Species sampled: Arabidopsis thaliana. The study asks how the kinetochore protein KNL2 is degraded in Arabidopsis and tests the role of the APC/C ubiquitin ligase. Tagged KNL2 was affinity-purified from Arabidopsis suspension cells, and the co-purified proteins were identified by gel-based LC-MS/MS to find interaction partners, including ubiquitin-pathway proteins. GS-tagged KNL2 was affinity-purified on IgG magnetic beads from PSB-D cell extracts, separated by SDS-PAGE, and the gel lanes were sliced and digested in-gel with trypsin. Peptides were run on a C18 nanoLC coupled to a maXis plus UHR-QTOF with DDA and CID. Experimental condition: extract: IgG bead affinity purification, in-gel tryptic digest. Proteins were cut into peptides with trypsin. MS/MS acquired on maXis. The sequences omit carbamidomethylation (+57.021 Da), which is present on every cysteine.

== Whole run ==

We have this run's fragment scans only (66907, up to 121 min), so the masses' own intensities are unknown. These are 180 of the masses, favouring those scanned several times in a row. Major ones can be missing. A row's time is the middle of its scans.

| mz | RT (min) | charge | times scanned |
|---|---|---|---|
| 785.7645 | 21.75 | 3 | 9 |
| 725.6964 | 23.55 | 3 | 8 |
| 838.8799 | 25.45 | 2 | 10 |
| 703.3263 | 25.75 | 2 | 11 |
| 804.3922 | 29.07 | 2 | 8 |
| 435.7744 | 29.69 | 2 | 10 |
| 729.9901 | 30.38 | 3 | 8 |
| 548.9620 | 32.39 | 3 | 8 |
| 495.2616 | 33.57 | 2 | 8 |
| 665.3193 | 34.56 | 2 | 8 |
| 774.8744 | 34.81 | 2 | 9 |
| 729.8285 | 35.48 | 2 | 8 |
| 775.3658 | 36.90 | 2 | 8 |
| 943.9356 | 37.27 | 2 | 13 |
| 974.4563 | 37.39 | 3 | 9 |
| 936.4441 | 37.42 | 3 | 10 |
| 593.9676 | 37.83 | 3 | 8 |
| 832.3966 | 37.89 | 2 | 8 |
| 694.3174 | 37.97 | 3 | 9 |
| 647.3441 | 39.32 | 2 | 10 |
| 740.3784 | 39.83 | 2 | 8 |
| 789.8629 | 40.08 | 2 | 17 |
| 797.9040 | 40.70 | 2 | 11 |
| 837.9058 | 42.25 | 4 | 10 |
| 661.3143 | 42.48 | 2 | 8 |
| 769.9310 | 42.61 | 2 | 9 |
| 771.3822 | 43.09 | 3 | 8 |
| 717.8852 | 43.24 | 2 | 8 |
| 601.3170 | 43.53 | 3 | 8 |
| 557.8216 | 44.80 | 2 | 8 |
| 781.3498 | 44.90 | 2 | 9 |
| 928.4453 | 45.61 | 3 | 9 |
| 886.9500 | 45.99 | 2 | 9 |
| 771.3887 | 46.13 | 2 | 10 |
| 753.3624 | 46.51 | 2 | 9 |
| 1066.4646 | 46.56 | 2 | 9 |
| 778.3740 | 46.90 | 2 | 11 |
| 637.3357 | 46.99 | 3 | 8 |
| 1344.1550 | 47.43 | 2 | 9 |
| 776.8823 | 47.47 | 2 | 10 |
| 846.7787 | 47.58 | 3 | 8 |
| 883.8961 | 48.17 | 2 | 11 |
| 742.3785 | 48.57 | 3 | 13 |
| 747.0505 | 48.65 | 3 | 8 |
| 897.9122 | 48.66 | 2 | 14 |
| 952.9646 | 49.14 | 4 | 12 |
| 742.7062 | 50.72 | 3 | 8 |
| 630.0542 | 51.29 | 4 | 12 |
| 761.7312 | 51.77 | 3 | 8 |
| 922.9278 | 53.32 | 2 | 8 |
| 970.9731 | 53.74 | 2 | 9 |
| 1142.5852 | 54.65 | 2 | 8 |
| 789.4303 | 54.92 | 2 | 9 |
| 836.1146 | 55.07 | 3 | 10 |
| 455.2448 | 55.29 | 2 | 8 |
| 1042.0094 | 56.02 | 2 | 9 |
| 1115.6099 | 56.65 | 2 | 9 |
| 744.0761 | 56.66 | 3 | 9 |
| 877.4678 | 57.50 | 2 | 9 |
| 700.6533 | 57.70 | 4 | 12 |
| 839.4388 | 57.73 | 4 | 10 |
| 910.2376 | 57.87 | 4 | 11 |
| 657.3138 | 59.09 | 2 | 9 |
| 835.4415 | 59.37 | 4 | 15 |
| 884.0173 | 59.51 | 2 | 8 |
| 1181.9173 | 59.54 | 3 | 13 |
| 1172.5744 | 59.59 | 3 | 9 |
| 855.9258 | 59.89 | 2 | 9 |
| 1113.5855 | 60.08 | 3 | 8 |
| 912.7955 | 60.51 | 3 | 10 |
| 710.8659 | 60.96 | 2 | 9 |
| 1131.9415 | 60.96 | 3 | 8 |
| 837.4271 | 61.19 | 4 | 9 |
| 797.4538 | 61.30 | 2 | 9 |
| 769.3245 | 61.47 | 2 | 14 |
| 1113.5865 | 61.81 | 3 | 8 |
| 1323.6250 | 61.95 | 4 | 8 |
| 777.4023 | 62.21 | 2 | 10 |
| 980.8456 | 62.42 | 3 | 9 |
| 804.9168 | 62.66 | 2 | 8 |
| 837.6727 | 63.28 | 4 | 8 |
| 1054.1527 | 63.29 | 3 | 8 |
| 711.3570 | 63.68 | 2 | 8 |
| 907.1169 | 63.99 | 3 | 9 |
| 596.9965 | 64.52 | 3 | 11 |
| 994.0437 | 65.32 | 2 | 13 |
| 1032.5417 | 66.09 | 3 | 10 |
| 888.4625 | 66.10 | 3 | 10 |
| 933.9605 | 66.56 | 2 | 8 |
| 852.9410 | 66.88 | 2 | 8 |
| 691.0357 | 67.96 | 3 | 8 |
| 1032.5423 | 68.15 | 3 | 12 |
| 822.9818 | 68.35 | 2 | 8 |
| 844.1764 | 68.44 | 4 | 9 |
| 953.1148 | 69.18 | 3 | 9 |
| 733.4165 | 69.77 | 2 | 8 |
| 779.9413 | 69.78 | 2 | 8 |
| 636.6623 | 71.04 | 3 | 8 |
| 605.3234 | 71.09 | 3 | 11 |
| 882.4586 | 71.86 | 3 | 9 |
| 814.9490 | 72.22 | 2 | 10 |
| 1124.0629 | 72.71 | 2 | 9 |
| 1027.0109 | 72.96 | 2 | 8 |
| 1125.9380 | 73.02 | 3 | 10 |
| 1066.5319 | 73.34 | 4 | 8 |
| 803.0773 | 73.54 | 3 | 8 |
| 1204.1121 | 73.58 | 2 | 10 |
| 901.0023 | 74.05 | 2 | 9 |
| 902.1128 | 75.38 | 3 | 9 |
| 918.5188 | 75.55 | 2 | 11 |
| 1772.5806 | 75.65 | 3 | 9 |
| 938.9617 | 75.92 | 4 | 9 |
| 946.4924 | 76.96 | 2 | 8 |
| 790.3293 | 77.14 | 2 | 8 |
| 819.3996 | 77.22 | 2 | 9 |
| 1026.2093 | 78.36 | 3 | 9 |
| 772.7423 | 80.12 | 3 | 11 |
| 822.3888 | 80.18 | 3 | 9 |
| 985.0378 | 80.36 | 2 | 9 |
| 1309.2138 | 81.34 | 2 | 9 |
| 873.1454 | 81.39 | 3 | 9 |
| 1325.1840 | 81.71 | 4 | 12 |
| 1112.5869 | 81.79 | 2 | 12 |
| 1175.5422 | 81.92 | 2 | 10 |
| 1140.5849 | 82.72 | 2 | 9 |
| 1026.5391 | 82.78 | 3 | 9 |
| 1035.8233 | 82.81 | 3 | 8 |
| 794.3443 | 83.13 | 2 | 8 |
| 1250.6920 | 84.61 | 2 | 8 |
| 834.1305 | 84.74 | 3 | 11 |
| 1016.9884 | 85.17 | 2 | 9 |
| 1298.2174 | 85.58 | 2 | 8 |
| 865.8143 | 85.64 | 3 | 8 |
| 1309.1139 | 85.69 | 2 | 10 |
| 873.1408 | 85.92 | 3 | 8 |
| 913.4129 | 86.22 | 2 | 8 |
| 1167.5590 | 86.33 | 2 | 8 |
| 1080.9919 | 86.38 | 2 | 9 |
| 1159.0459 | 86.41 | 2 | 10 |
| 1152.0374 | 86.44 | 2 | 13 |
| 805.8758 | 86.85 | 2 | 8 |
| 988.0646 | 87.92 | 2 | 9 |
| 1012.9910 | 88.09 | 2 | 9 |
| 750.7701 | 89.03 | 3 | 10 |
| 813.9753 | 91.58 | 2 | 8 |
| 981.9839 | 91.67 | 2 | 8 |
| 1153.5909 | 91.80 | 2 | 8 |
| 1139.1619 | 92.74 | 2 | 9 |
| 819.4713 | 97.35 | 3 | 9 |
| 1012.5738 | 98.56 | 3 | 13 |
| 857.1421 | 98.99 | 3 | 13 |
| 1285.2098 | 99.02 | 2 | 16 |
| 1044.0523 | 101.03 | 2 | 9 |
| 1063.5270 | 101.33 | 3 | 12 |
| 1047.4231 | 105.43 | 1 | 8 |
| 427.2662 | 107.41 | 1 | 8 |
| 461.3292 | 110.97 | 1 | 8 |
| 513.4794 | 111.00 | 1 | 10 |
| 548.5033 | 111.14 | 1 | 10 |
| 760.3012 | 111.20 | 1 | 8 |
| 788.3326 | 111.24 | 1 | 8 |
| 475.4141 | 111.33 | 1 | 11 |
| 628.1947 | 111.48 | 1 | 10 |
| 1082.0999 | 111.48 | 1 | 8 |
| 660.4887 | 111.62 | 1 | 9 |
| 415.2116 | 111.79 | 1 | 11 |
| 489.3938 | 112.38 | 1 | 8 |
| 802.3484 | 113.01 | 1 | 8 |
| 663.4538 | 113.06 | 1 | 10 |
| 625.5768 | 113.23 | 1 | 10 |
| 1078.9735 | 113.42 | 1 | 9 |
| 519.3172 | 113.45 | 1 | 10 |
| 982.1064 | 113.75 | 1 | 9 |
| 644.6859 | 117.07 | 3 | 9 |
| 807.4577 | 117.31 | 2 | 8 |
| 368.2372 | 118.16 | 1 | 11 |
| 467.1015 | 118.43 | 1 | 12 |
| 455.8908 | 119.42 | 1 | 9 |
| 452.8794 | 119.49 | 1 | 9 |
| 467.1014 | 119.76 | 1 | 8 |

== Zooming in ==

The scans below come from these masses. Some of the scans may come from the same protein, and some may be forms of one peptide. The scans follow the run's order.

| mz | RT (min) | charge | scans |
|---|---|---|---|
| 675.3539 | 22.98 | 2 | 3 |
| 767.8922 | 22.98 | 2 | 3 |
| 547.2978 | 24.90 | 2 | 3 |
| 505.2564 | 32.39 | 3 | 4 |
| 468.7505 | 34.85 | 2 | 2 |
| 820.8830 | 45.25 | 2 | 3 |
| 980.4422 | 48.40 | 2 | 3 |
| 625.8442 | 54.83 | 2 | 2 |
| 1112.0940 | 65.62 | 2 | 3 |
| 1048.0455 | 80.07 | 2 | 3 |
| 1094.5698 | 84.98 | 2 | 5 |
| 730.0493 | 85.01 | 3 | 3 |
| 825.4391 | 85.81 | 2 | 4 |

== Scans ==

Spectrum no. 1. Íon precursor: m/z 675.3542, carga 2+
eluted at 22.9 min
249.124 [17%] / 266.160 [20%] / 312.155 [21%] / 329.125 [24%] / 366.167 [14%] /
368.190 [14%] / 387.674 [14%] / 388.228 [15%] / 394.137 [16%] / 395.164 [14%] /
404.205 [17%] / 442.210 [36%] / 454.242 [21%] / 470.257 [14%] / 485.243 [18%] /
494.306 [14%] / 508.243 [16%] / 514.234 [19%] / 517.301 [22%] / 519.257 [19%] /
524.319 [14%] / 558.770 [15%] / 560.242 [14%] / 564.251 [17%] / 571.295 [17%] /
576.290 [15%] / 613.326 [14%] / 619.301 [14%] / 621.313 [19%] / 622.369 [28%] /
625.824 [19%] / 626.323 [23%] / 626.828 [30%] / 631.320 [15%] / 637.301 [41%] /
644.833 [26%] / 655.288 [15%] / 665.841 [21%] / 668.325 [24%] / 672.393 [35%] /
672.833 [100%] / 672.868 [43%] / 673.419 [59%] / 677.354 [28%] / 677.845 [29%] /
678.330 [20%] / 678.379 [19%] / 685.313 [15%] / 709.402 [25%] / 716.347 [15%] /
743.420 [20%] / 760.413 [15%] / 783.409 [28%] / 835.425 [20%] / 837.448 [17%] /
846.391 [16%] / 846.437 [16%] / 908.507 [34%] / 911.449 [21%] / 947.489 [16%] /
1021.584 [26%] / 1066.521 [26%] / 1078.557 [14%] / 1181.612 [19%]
Interpretation: PACLAQSPQLHK
Est. probability: 0.99
Also possible: none in contention
Ions assigned:
266.160: y(2)-H2O
329.125: b(3)
442.210: b(4)
622.369: y(5)
626.828: y(11)^2+
709.402: y(6)
837.448: y(7)
908.507: y(8)
1021.584: y(9)
1066.521: b(10)
1181.612: y(10)

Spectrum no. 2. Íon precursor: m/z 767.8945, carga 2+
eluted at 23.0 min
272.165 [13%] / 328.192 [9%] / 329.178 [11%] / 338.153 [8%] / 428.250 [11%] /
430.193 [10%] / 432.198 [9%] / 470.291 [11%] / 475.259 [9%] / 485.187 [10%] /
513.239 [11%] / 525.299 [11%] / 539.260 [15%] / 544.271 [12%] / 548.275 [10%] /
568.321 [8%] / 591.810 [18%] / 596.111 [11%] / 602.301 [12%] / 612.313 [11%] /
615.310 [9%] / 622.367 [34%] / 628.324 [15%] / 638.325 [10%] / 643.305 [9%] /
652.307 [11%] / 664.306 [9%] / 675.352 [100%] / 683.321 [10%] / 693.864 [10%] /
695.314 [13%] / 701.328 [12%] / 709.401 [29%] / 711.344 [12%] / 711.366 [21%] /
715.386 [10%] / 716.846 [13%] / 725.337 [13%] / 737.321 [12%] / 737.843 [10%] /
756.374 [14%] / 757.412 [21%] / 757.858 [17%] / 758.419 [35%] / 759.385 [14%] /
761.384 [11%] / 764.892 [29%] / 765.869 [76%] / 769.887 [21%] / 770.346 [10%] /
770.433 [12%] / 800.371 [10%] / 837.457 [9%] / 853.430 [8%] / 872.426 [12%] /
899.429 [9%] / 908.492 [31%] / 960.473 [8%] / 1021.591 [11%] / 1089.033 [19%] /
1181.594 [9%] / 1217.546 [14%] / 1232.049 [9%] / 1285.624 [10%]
Relative to scan 1, the neutral mass is about 185.08 Da heavier. Recurring here: that scan's y(5), y(6), y(7) and y(8).
Interpretation: GQPACLAQSPQLHK
Est. probability: 0.99
Also possible: none in contention
Ions assigned:
622.367: y(5)
675.352: y(12)^2+
709.401: y(6)
759.385: precursor-NH3^2+
837.457: y(7)
908.492: y(8)

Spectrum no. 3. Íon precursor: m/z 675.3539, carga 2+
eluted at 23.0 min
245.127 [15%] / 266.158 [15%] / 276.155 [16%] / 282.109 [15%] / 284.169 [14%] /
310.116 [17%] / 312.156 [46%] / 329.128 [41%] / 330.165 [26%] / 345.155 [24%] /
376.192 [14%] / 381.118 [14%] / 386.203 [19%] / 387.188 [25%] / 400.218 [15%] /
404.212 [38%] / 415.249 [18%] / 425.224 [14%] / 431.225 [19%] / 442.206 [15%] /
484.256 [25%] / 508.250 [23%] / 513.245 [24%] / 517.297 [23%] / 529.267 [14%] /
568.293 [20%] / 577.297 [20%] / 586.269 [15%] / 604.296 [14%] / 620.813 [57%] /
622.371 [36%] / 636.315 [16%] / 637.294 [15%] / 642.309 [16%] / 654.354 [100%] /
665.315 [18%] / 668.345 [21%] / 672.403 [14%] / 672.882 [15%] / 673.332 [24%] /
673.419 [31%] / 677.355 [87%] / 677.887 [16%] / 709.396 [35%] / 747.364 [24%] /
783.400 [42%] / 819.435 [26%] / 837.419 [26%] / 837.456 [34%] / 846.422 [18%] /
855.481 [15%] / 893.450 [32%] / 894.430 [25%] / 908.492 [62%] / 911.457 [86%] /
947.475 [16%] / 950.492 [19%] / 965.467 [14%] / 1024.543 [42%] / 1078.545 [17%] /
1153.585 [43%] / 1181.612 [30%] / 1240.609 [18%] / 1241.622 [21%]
Same precursor as scan 1 and at about the same time. Shared peaks include scan 1's b(3), b(4), y(5), y(6), y(7), y(8) and y(10).
Interpretation: PACLAQSPQLHK
Est. probability: 0.99
Also possible: none in contention
Ions assigned:
266.158: y(2)-H2O
284.169: y(2)
329.128: b(3)
442.206: b(4)
513.245: b(5)
622.371: y(5)
709.396: y(6)
819.435: y(7)-H2O
837.456: y(7)
908.492: y(8)
1181.612: y(10)

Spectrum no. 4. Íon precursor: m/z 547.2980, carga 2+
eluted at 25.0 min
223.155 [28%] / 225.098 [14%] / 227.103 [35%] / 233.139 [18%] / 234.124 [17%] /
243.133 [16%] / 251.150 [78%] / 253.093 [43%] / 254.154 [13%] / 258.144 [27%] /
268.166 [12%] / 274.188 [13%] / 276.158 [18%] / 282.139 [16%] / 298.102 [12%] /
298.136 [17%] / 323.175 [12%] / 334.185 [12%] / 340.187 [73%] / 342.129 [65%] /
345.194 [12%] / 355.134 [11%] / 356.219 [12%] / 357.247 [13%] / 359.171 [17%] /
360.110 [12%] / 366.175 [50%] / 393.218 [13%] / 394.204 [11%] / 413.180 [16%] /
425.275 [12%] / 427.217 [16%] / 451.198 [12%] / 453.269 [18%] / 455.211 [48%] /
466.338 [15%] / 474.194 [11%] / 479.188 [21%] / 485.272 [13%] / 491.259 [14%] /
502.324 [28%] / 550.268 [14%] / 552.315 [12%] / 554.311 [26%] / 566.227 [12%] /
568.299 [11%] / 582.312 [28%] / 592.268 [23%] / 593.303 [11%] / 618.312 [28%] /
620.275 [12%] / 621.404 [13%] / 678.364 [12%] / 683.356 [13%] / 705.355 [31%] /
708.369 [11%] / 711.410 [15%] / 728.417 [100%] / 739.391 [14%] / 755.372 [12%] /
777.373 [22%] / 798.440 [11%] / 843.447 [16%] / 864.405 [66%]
Interpretation: IHDPELLEK
Est. probability: 0.99
Also possible: none in contention
Ions assigned:
223.155: a(2)
233.139: b(2)-H2O
251.150: b(2)
258.144: y(2)-H2O
276.158: y(2)
340.187: PEL internal
342.129: DPE internal
356.219: ELL internal
366.175: b(3)
453.269: PELL internal
455.211: DPEL internal
479.188: HDPE internal
502.324: y(4)
582.312: PELLE internal
592.268: b(5)
705.355: b(6)
728.417: y(6)
843.447: y(7)

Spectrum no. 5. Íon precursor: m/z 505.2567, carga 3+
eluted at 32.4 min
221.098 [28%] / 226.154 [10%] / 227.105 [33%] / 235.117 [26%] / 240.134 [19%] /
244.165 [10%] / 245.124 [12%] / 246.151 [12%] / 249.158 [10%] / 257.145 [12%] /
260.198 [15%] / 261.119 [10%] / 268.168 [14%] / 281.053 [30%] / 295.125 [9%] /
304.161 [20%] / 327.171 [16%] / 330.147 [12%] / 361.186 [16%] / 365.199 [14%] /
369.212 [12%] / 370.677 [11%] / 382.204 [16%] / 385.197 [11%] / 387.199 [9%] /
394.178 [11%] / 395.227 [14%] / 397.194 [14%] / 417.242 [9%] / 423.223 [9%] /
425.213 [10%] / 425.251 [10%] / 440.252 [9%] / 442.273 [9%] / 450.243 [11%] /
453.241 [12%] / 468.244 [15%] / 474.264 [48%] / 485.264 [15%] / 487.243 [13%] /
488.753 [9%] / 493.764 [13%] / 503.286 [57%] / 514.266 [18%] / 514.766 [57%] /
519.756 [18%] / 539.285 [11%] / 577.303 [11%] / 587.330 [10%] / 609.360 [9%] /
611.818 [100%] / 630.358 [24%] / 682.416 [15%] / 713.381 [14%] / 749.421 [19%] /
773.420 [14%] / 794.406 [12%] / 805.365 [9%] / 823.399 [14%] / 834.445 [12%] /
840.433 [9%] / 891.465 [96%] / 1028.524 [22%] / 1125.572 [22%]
Interpretation: YGAPPHGGFGVGLER
Est. probability: 0.99
Also possible: none in contention
Ions assigned:
304.161: y(2)
361.186: GFGV internal
417.242: y(3)
474.264: y(4)
514.766: y(10)^2+
611.818: y(12)^2+
630.358: y(6)
834.445: y(8)
891.465: y(9)
1028.524: y(10)
1125.572: y(11)

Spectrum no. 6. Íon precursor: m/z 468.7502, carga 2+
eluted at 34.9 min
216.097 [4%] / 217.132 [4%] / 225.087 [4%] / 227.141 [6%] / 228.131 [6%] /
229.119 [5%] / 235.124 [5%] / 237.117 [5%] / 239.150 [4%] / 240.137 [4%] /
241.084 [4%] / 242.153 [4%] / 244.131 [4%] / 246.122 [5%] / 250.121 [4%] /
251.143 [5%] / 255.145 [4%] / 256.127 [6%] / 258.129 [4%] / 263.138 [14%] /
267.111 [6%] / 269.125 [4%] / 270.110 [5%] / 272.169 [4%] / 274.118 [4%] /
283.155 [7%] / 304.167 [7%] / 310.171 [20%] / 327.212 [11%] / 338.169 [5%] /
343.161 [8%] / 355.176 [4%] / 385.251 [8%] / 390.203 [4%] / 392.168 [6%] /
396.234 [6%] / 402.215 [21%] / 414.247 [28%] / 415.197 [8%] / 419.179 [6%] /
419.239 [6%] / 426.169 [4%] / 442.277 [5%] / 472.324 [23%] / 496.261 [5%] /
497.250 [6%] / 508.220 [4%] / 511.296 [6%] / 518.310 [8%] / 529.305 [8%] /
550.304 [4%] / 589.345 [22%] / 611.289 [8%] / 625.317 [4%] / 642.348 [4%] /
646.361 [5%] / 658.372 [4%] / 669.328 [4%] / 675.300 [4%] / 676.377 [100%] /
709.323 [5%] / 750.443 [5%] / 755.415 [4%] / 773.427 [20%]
Interpretation: YPSAVRPF
Est. probability: 0.99
Also possible: none in contention
Ions assigned:
251.143: y(4)-NH3^2+
256.127: PSA internal
263.138: y(2)
327.212: AVR internal
402.215: y(3)-NH3
414.247: SAVR internal
419.239: y(3)
511.296: PSAVR internal
518.310: y(4)
589.345: y(5)
658.372: y(6)-H2O
676.377: y(6)
755.415: y(7)-H2O
773.427: y(7)

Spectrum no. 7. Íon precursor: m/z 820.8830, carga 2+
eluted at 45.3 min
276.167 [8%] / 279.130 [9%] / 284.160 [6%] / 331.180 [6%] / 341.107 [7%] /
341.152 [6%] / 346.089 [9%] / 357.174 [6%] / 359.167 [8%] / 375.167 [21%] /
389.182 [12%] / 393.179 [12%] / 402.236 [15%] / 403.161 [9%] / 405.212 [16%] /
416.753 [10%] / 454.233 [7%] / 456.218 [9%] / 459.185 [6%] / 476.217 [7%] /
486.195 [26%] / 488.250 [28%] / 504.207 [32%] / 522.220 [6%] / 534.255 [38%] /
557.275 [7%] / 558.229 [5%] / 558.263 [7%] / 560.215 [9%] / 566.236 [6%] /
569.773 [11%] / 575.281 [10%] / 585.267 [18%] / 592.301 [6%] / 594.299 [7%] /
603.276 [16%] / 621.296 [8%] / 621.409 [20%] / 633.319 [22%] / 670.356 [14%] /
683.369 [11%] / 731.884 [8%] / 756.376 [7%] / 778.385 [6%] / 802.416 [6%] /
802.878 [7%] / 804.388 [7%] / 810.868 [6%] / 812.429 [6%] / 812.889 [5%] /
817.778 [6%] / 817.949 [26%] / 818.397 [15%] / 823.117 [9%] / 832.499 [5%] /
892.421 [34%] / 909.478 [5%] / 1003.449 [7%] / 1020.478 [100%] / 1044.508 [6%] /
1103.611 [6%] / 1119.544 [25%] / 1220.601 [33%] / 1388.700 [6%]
Interpretation: ESGFTVQCVVEETR
Est. probability: 0.99
Also possible: none in contention
Ions assigned:
276.167: y(2)
393.179: SGFT internal
403.161: b(4)-H2O
405.212: y(3)
504.207: b(5)-H2O
522.220: b(5)
534.255: y(4)
603.276: b(6)-H2O
621.296: b(6)
633.319: y(5)
756.376: y(13)^2+
892.421: y(7)
1003.449: y(8)-NH3
1020.478: y(8)
1119.544: y(9)
1220.601: y(10)

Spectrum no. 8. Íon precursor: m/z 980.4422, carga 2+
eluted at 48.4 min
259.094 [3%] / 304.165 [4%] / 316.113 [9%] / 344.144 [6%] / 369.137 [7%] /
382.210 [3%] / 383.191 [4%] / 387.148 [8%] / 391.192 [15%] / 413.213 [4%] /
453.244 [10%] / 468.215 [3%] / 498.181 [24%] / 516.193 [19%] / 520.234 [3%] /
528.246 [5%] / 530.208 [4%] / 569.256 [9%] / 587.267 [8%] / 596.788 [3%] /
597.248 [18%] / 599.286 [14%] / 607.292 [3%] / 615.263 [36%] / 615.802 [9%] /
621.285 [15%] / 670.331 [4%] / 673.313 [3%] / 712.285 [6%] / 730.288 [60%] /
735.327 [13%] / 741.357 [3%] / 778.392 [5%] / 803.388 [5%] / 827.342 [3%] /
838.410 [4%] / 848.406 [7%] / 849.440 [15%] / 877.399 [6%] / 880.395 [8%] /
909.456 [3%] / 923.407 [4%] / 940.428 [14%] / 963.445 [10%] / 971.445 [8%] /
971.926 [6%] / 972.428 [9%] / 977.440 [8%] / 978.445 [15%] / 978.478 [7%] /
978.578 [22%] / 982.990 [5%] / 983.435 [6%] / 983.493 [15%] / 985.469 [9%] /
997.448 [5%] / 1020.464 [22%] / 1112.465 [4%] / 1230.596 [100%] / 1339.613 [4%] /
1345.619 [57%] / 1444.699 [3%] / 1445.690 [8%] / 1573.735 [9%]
Interpretation: EAGEEVDPLGDLNTESER
Est. probability: 0.99
Also possible: none in contention
Ions assigned:
259.094: EE internal
304.165: y(2)
316.113: GEE internal
344.144: EVD internal
369.137: b(4)-H2O
383.191: DPLG internal
387.148: b(4)
391.192: y(3)
498.181: b(5)-H2O
516.193: b(5)
520.234: y(4)
587.267: a(6)
597.248: b(6)-H2O
607.292: y(11)-NH3^2+
615.263: b(6)
615.802: y(11)^2+
621.285: y(5)
673.313: y(12)^2+
712.285: b(7)-H2O
730.288: b(7)
735.327: y(6)
827.342: b(8)
848.406: y(7)
880.395: y(16)^2+
940.428: b(9)
963.445: y(8)
971.445: precursor-H2O^2+
971.926: precursor-NH3^2+
972.428: precursor-NH3^2+ M+1
997.448: b(10)
1020.464: y(9)
1112.465: b(11)
1230.596: y(11)
1339.613: b(13)
1345.619: y(12)
1444.699: y(13)
1573.735: y(14)

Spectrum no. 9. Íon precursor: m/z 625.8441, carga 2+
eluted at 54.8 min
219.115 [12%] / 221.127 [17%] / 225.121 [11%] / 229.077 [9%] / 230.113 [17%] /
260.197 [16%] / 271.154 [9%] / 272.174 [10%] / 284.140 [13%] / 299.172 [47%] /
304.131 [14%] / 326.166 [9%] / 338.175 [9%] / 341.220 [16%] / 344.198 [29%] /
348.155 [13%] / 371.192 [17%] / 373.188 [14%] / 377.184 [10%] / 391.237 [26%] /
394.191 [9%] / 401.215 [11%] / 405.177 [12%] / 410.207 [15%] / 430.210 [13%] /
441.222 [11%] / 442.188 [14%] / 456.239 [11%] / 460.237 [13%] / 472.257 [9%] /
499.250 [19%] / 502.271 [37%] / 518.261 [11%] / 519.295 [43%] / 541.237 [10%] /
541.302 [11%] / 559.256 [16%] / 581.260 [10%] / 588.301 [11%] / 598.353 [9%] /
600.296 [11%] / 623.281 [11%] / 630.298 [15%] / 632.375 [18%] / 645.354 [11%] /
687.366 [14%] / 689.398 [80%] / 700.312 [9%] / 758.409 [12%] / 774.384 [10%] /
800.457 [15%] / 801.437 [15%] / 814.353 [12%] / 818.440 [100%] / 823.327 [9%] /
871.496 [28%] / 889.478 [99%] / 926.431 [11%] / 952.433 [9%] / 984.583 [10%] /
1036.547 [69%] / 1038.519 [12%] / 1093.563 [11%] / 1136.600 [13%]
Interpretation: LTFAEGIQMLK
Est. probability: 0.99
Also possible: none in contention
Ions assigned:
260.197: y(2)
299.172: GIQ internal
344.198: b(3)-H2O
348.155: FAE internal
371.192: AEGI internal
373.188: IQM internal
391.237: y(3)
401.215: y(7)-NH3^2+
405.177: FAEG internal
430.210: GIQM internal
502.271: y(4)-NH3
519.295: y(4)
632.375: y(5)
689.398: y(6)
818.440: y(7)
889.478: y(8)
1036.547: y(9)

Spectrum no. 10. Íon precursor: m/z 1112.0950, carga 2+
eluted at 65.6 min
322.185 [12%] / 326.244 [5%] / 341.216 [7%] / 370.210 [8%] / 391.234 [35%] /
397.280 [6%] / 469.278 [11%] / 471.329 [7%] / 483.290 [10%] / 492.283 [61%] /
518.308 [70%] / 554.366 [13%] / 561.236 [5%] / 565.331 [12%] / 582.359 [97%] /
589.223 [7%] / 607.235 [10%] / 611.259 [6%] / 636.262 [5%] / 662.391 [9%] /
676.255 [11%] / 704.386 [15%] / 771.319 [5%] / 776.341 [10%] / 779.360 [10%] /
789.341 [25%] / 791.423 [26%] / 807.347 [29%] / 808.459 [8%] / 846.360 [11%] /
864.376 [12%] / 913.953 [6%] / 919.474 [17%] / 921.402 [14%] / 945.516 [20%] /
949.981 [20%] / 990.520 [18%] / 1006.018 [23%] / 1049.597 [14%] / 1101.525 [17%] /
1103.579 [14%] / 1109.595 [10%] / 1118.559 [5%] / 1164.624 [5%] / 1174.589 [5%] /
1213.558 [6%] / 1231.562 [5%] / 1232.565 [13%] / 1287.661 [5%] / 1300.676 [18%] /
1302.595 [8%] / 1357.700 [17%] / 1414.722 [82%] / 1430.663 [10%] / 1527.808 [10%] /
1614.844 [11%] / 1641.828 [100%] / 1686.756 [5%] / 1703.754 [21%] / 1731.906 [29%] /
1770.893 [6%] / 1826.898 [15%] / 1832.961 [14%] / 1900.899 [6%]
Interpretation: LVIAGQPEQLDNPWGITPFK
Est. probability: 0.99
Also possible: none in contention
Ions assigned:
326.244: b(3)
341.216: VIAG internal
370.210: IAGQ internal
391.234: y(3)
397.280: b(4)
492.283: y(4)
554.366: a(6)
565.331: b(6)-NH3
582.359: b(6)
662.391: y(6)
791.423: b(8)-NH3
808.459: b(8)
913.953: y(16)^2+
919.474: b(9)-NH3
945.516: y(8)
1006.018: y(18)^2+
1049.597: b(10)
1103.579: precursor-NH3^2+
1164.624: b(11)
1174.589: y(10)
1287.661: y(11)
1357.700: b(13)-H2O
1641.828: y(14)
1731.906: b(16)
1826.898: y(16)
1832.961: b(17)
Looks chimeric with: GSADEFSIGGPGGVAGASWPVFR, charge 2, m/z 1111.04; its peaks: y(2) 322.185, y(4) 518.308, b(6) 607.235, y(5) 704.386, b(8) 807.347, b(9) 864.376, y(9) 990.520, b(14) 1231.562, y(13) 1300.676, b(15) 1302.595, y(15) 1414.722, b(17) 1430.663, y(16) 1527.808, y(17) 1614.844

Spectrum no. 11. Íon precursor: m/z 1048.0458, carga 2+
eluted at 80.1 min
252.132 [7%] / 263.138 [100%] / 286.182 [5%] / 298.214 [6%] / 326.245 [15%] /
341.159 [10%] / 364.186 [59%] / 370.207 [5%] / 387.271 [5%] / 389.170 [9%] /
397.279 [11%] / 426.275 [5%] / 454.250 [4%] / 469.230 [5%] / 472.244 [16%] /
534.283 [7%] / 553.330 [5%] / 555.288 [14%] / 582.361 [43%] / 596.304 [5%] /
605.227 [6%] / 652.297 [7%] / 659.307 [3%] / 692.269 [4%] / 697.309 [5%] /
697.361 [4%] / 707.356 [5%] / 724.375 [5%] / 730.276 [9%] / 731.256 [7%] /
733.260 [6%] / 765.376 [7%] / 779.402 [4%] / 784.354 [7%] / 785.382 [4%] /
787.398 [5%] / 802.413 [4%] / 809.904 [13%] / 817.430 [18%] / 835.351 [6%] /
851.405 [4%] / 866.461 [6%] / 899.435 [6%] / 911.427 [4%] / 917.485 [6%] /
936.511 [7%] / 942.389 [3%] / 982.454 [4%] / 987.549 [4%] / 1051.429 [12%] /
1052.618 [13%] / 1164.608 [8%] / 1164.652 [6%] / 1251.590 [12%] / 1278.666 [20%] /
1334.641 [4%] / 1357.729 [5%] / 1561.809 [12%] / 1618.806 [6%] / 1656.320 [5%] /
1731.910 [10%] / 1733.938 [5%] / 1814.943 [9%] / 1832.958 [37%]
Compared with scan 10, the neutral mass is about 128.10 Da lighter. Shared peaks include that scan's b(3), b(4), b(6), b(11), b(16) and b(17). Moved by the same mass: that scan's y(3) to 263.138 (y(2) here), y(4) to 364.186 (y(3) here), y(6) to 534.283 (y(5) here), y(8) to 817.430 (y(7) here).
Interpretation: LVIAGQPEQLDNPWGITPF
Est. probability: 0.99
Also possible: none in contention
Ions assigned:
263.138: y(2)
326.245: b(3)
341.159: PWG internal
364.186: y(3)
370.207: IAGQ internal
397.279: b(4)
534.283: y(5)
555.288: PWGIT internal
582.361: b(6)
817.430: y(7)
936.511: b(9)
1164.608: b(11)
1278.666: b(12)
1357.729: b(13)-H2O
1561.809: b(14)
1618.806: b(15)
1731.910: b(16)
1814.943: b(17)-H2O
1832.958: b(17)

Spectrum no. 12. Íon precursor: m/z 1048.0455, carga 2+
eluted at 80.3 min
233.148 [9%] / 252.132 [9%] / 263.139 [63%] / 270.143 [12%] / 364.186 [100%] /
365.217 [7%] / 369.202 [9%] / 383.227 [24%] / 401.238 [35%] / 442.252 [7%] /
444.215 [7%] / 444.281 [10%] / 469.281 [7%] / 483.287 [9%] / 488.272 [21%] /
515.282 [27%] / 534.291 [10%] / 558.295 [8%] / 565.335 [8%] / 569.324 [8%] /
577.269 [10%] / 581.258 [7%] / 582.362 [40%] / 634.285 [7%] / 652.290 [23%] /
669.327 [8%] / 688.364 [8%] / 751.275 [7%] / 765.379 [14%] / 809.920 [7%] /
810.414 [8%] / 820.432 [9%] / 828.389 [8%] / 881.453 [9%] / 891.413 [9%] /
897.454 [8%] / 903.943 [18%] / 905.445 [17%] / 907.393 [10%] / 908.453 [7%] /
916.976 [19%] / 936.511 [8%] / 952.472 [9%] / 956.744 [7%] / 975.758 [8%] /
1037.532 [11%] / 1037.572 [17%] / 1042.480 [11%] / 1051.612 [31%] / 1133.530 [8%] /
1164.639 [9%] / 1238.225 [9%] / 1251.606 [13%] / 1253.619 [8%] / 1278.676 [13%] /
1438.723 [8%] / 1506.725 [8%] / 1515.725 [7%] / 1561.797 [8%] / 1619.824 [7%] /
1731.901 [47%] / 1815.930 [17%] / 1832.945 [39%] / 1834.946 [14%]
The same precursor as scan 11 and at about the same time. Shared peaks include scan 11's b(9), b(12), b(14), b(16), b(17), y(2), y(3) and y(5).
Interpretation: LVIAGQPEQLDNPWGITPF
Est. probability: 0.90
Also possible: none in contention
Ions assigned:
263.139: y(2)
364.186: y(3)
534.291: y(5)
565.335: b(6)-NH3
582.362: b(6)
936.511: b(9)
1278.676: b(12)
1561.797: b(14)
1731.901: b(16)
1815.930: b(17)-NH3
1832.945: b(17)

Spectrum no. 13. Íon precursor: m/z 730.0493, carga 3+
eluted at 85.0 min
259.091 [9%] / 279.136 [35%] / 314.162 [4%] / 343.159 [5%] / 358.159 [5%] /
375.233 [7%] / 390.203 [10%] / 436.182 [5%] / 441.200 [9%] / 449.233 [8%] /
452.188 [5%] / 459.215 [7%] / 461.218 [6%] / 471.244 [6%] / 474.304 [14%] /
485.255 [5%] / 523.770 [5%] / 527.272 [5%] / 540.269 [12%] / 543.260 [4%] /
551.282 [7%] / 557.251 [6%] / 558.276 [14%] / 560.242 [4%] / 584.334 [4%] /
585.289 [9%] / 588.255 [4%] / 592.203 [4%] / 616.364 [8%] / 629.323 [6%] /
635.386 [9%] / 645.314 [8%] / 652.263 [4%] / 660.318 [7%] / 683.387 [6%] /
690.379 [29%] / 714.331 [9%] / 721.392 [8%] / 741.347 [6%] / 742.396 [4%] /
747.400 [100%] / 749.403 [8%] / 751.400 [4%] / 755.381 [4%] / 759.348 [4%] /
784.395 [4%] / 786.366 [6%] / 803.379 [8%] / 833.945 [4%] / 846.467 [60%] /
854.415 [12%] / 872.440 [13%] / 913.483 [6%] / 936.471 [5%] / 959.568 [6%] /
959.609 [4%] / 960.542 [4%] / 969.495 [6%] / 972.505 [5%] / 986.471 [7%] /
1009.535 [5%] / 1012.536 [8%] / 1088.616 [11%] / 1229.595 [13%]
Interpretation: ELTDVSNLVEEIVGSEVSIR
Est. probability: 0.99
Also possible: none in contention
Ions assigned:
259.091: EE internal
358.159: VEE internal
375.233: y(3)
441.200: b(4)-H2O
459.215: b(4)
471.244: LVEE internal
474.304: y(4)
540.269: b(5)-H2O
558.276: b(5)
645.314: b(6)
690.379: y(6)
741.347: b(7)-H2O
747.400: y(7)
759.348: b(7)
846.467: y(8)
854.415: b(8)-H2O
872.440: b(8)
959.568: y(9)
1088.616: y(10)
1229.595: b(11)

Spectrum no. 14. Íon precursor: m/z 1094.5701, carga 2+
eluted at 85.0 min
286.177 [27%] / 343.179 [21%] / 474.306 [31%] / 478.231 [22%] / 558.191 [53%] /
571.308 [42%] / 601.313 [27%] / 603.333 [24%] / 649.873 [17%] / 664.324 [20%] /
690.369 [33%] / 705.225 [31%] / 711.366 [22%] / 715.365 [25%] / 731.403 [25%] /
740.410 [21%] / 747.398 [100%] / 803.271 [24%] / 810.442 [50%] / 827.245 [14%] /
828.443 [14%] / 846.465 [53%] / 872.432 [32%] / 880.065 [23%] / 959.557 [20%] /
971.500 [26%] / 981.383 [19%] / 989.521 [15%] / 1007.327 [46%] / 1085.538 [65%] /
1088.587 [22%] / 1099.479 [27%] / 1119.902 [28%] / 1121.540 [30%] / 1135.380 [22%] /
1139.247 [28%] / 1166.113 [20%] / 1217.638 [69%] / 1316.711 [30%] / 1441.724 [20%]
The same neutral mass as scan 13, at another charge and at about the same time. The peaks in common include that scan's b(8), y(4), y(6), y(7), y(8) and y(9).
Interpretation: ELTDVSNLVEEIVGSEVSIR
Est. probability: 0.90
Also possible: none in contention
Ions assigned:
474.306: y(4)
690.369: y(6)
747.398: y(7)
828.443: y(8)-H2O
846.465: y(8)
872.432: b(8)
959.557: y(9)
971.500: b(9)
1088.587: y(10)
1217.638: y(11)
1316.711: y(12)
1441.724: b(13)

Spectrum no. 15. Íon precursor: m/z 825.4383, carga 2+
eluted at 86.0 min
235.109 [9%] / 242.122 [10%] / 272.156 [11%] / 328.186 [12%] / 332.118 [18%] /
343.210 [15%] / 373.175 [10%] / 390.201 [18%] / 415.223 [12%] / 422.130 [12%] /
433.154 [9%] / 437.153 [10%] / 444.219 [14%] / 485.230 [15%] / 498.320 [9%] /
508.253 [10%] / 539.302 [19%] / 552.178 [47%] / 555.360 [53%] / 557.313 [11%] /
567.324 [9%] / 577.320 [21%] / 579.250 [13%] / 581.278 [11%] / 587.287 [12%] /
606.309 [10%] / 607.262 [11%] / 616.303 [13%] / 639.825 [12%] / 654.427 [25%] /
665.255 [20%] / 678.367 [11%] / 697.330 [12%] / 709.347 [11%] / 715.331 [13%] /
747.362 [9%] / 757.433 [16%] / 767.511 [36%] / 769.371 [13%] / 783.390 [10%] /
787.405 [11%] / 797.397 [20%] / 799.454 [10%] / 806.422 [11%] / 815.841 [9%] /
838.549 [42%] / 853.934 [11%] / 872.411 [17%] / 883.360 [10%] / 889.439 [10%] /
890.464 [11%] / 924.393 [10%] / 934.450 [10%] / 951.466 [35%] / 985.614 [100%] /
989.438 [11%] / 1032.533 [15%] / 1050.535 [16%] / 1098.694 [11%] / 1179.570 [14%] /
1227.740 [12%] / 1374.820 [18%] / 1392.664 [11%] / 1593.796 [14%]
Interpretation: DCFEIFALVPGLLR
Est. probability: 0.99
Also possible: none in contention
Ions assigned:
390.201: FEI internal
552.178: b(4)
555.360: y(5)
654.427: y(6)
665.255: b(5)
767.511: y(7)
838.549: y(8)
883.360: b(7)
985.614: y(9)
1098.694: y(10)
1227.740: y(11)
1374.820: y(12)

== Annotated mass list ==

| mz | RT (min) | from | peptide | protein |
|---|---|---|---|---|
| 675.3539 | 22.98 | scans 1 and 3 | PACLAQSPQLHK | At4g26870 (or a close relative) |
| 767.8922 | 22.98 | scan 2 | GQPACLAQSPQLHK | At4g26870 (or a close relative) |
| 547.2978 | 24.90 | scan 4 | IHDPELLEK | At4g26870 |
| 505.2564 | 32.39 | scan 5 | YGAPPHGGFGVGLER | At4g26870 |
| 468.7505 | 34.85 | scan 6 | YPSAVRPF | At4g26870 |
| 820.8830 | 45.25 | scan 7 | ESGFTVQCVVEETR | At4g26870 |
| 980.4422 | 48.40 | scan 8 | EAGEEVDPLGDLNTESER | At4g26870 |
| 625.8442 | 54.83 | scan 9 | LTFAEGIQMLK | At4g26870 |
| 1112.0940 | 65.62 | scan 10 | LVIAGQPEQLDNPWGITPFK | ARID5 |
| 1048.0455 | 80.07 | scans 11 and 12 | LVIAGQPEQLDNPWGITPF | ARID5 |
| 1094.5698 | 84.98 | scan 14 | ELTDVSNLVEEIVGSEVSIR | At4g26870 |
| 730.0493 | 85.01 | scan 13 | ELTDVSNLVEEIVGSEVSIR | At4g26870 |
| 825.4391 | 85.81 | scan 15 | DCFEIFALVPGLLR | ARID5 |

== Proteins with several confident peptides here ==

- Scans 1, 2, 3, 4, 5, 6, 7, 8, 9, 13 and 14: 9 peptides of Aspartate--tRNA ligase 1, cytoplasmic (At4g26870, Q8H104). These scans cover residues 72-91, 110-123, 272-285, 377-405, 425-432, 463-471 and 492-506 of its 532 residues. 2 of the peptides could also come from a close relative.
- Scans 10, 11, 12 and 15: 3 peptides of AT-rich interactive domain-containing protein 5 (ARID5, Q0WNR6). These scans cover residues 357-370 and 383-402 of its 434 residues.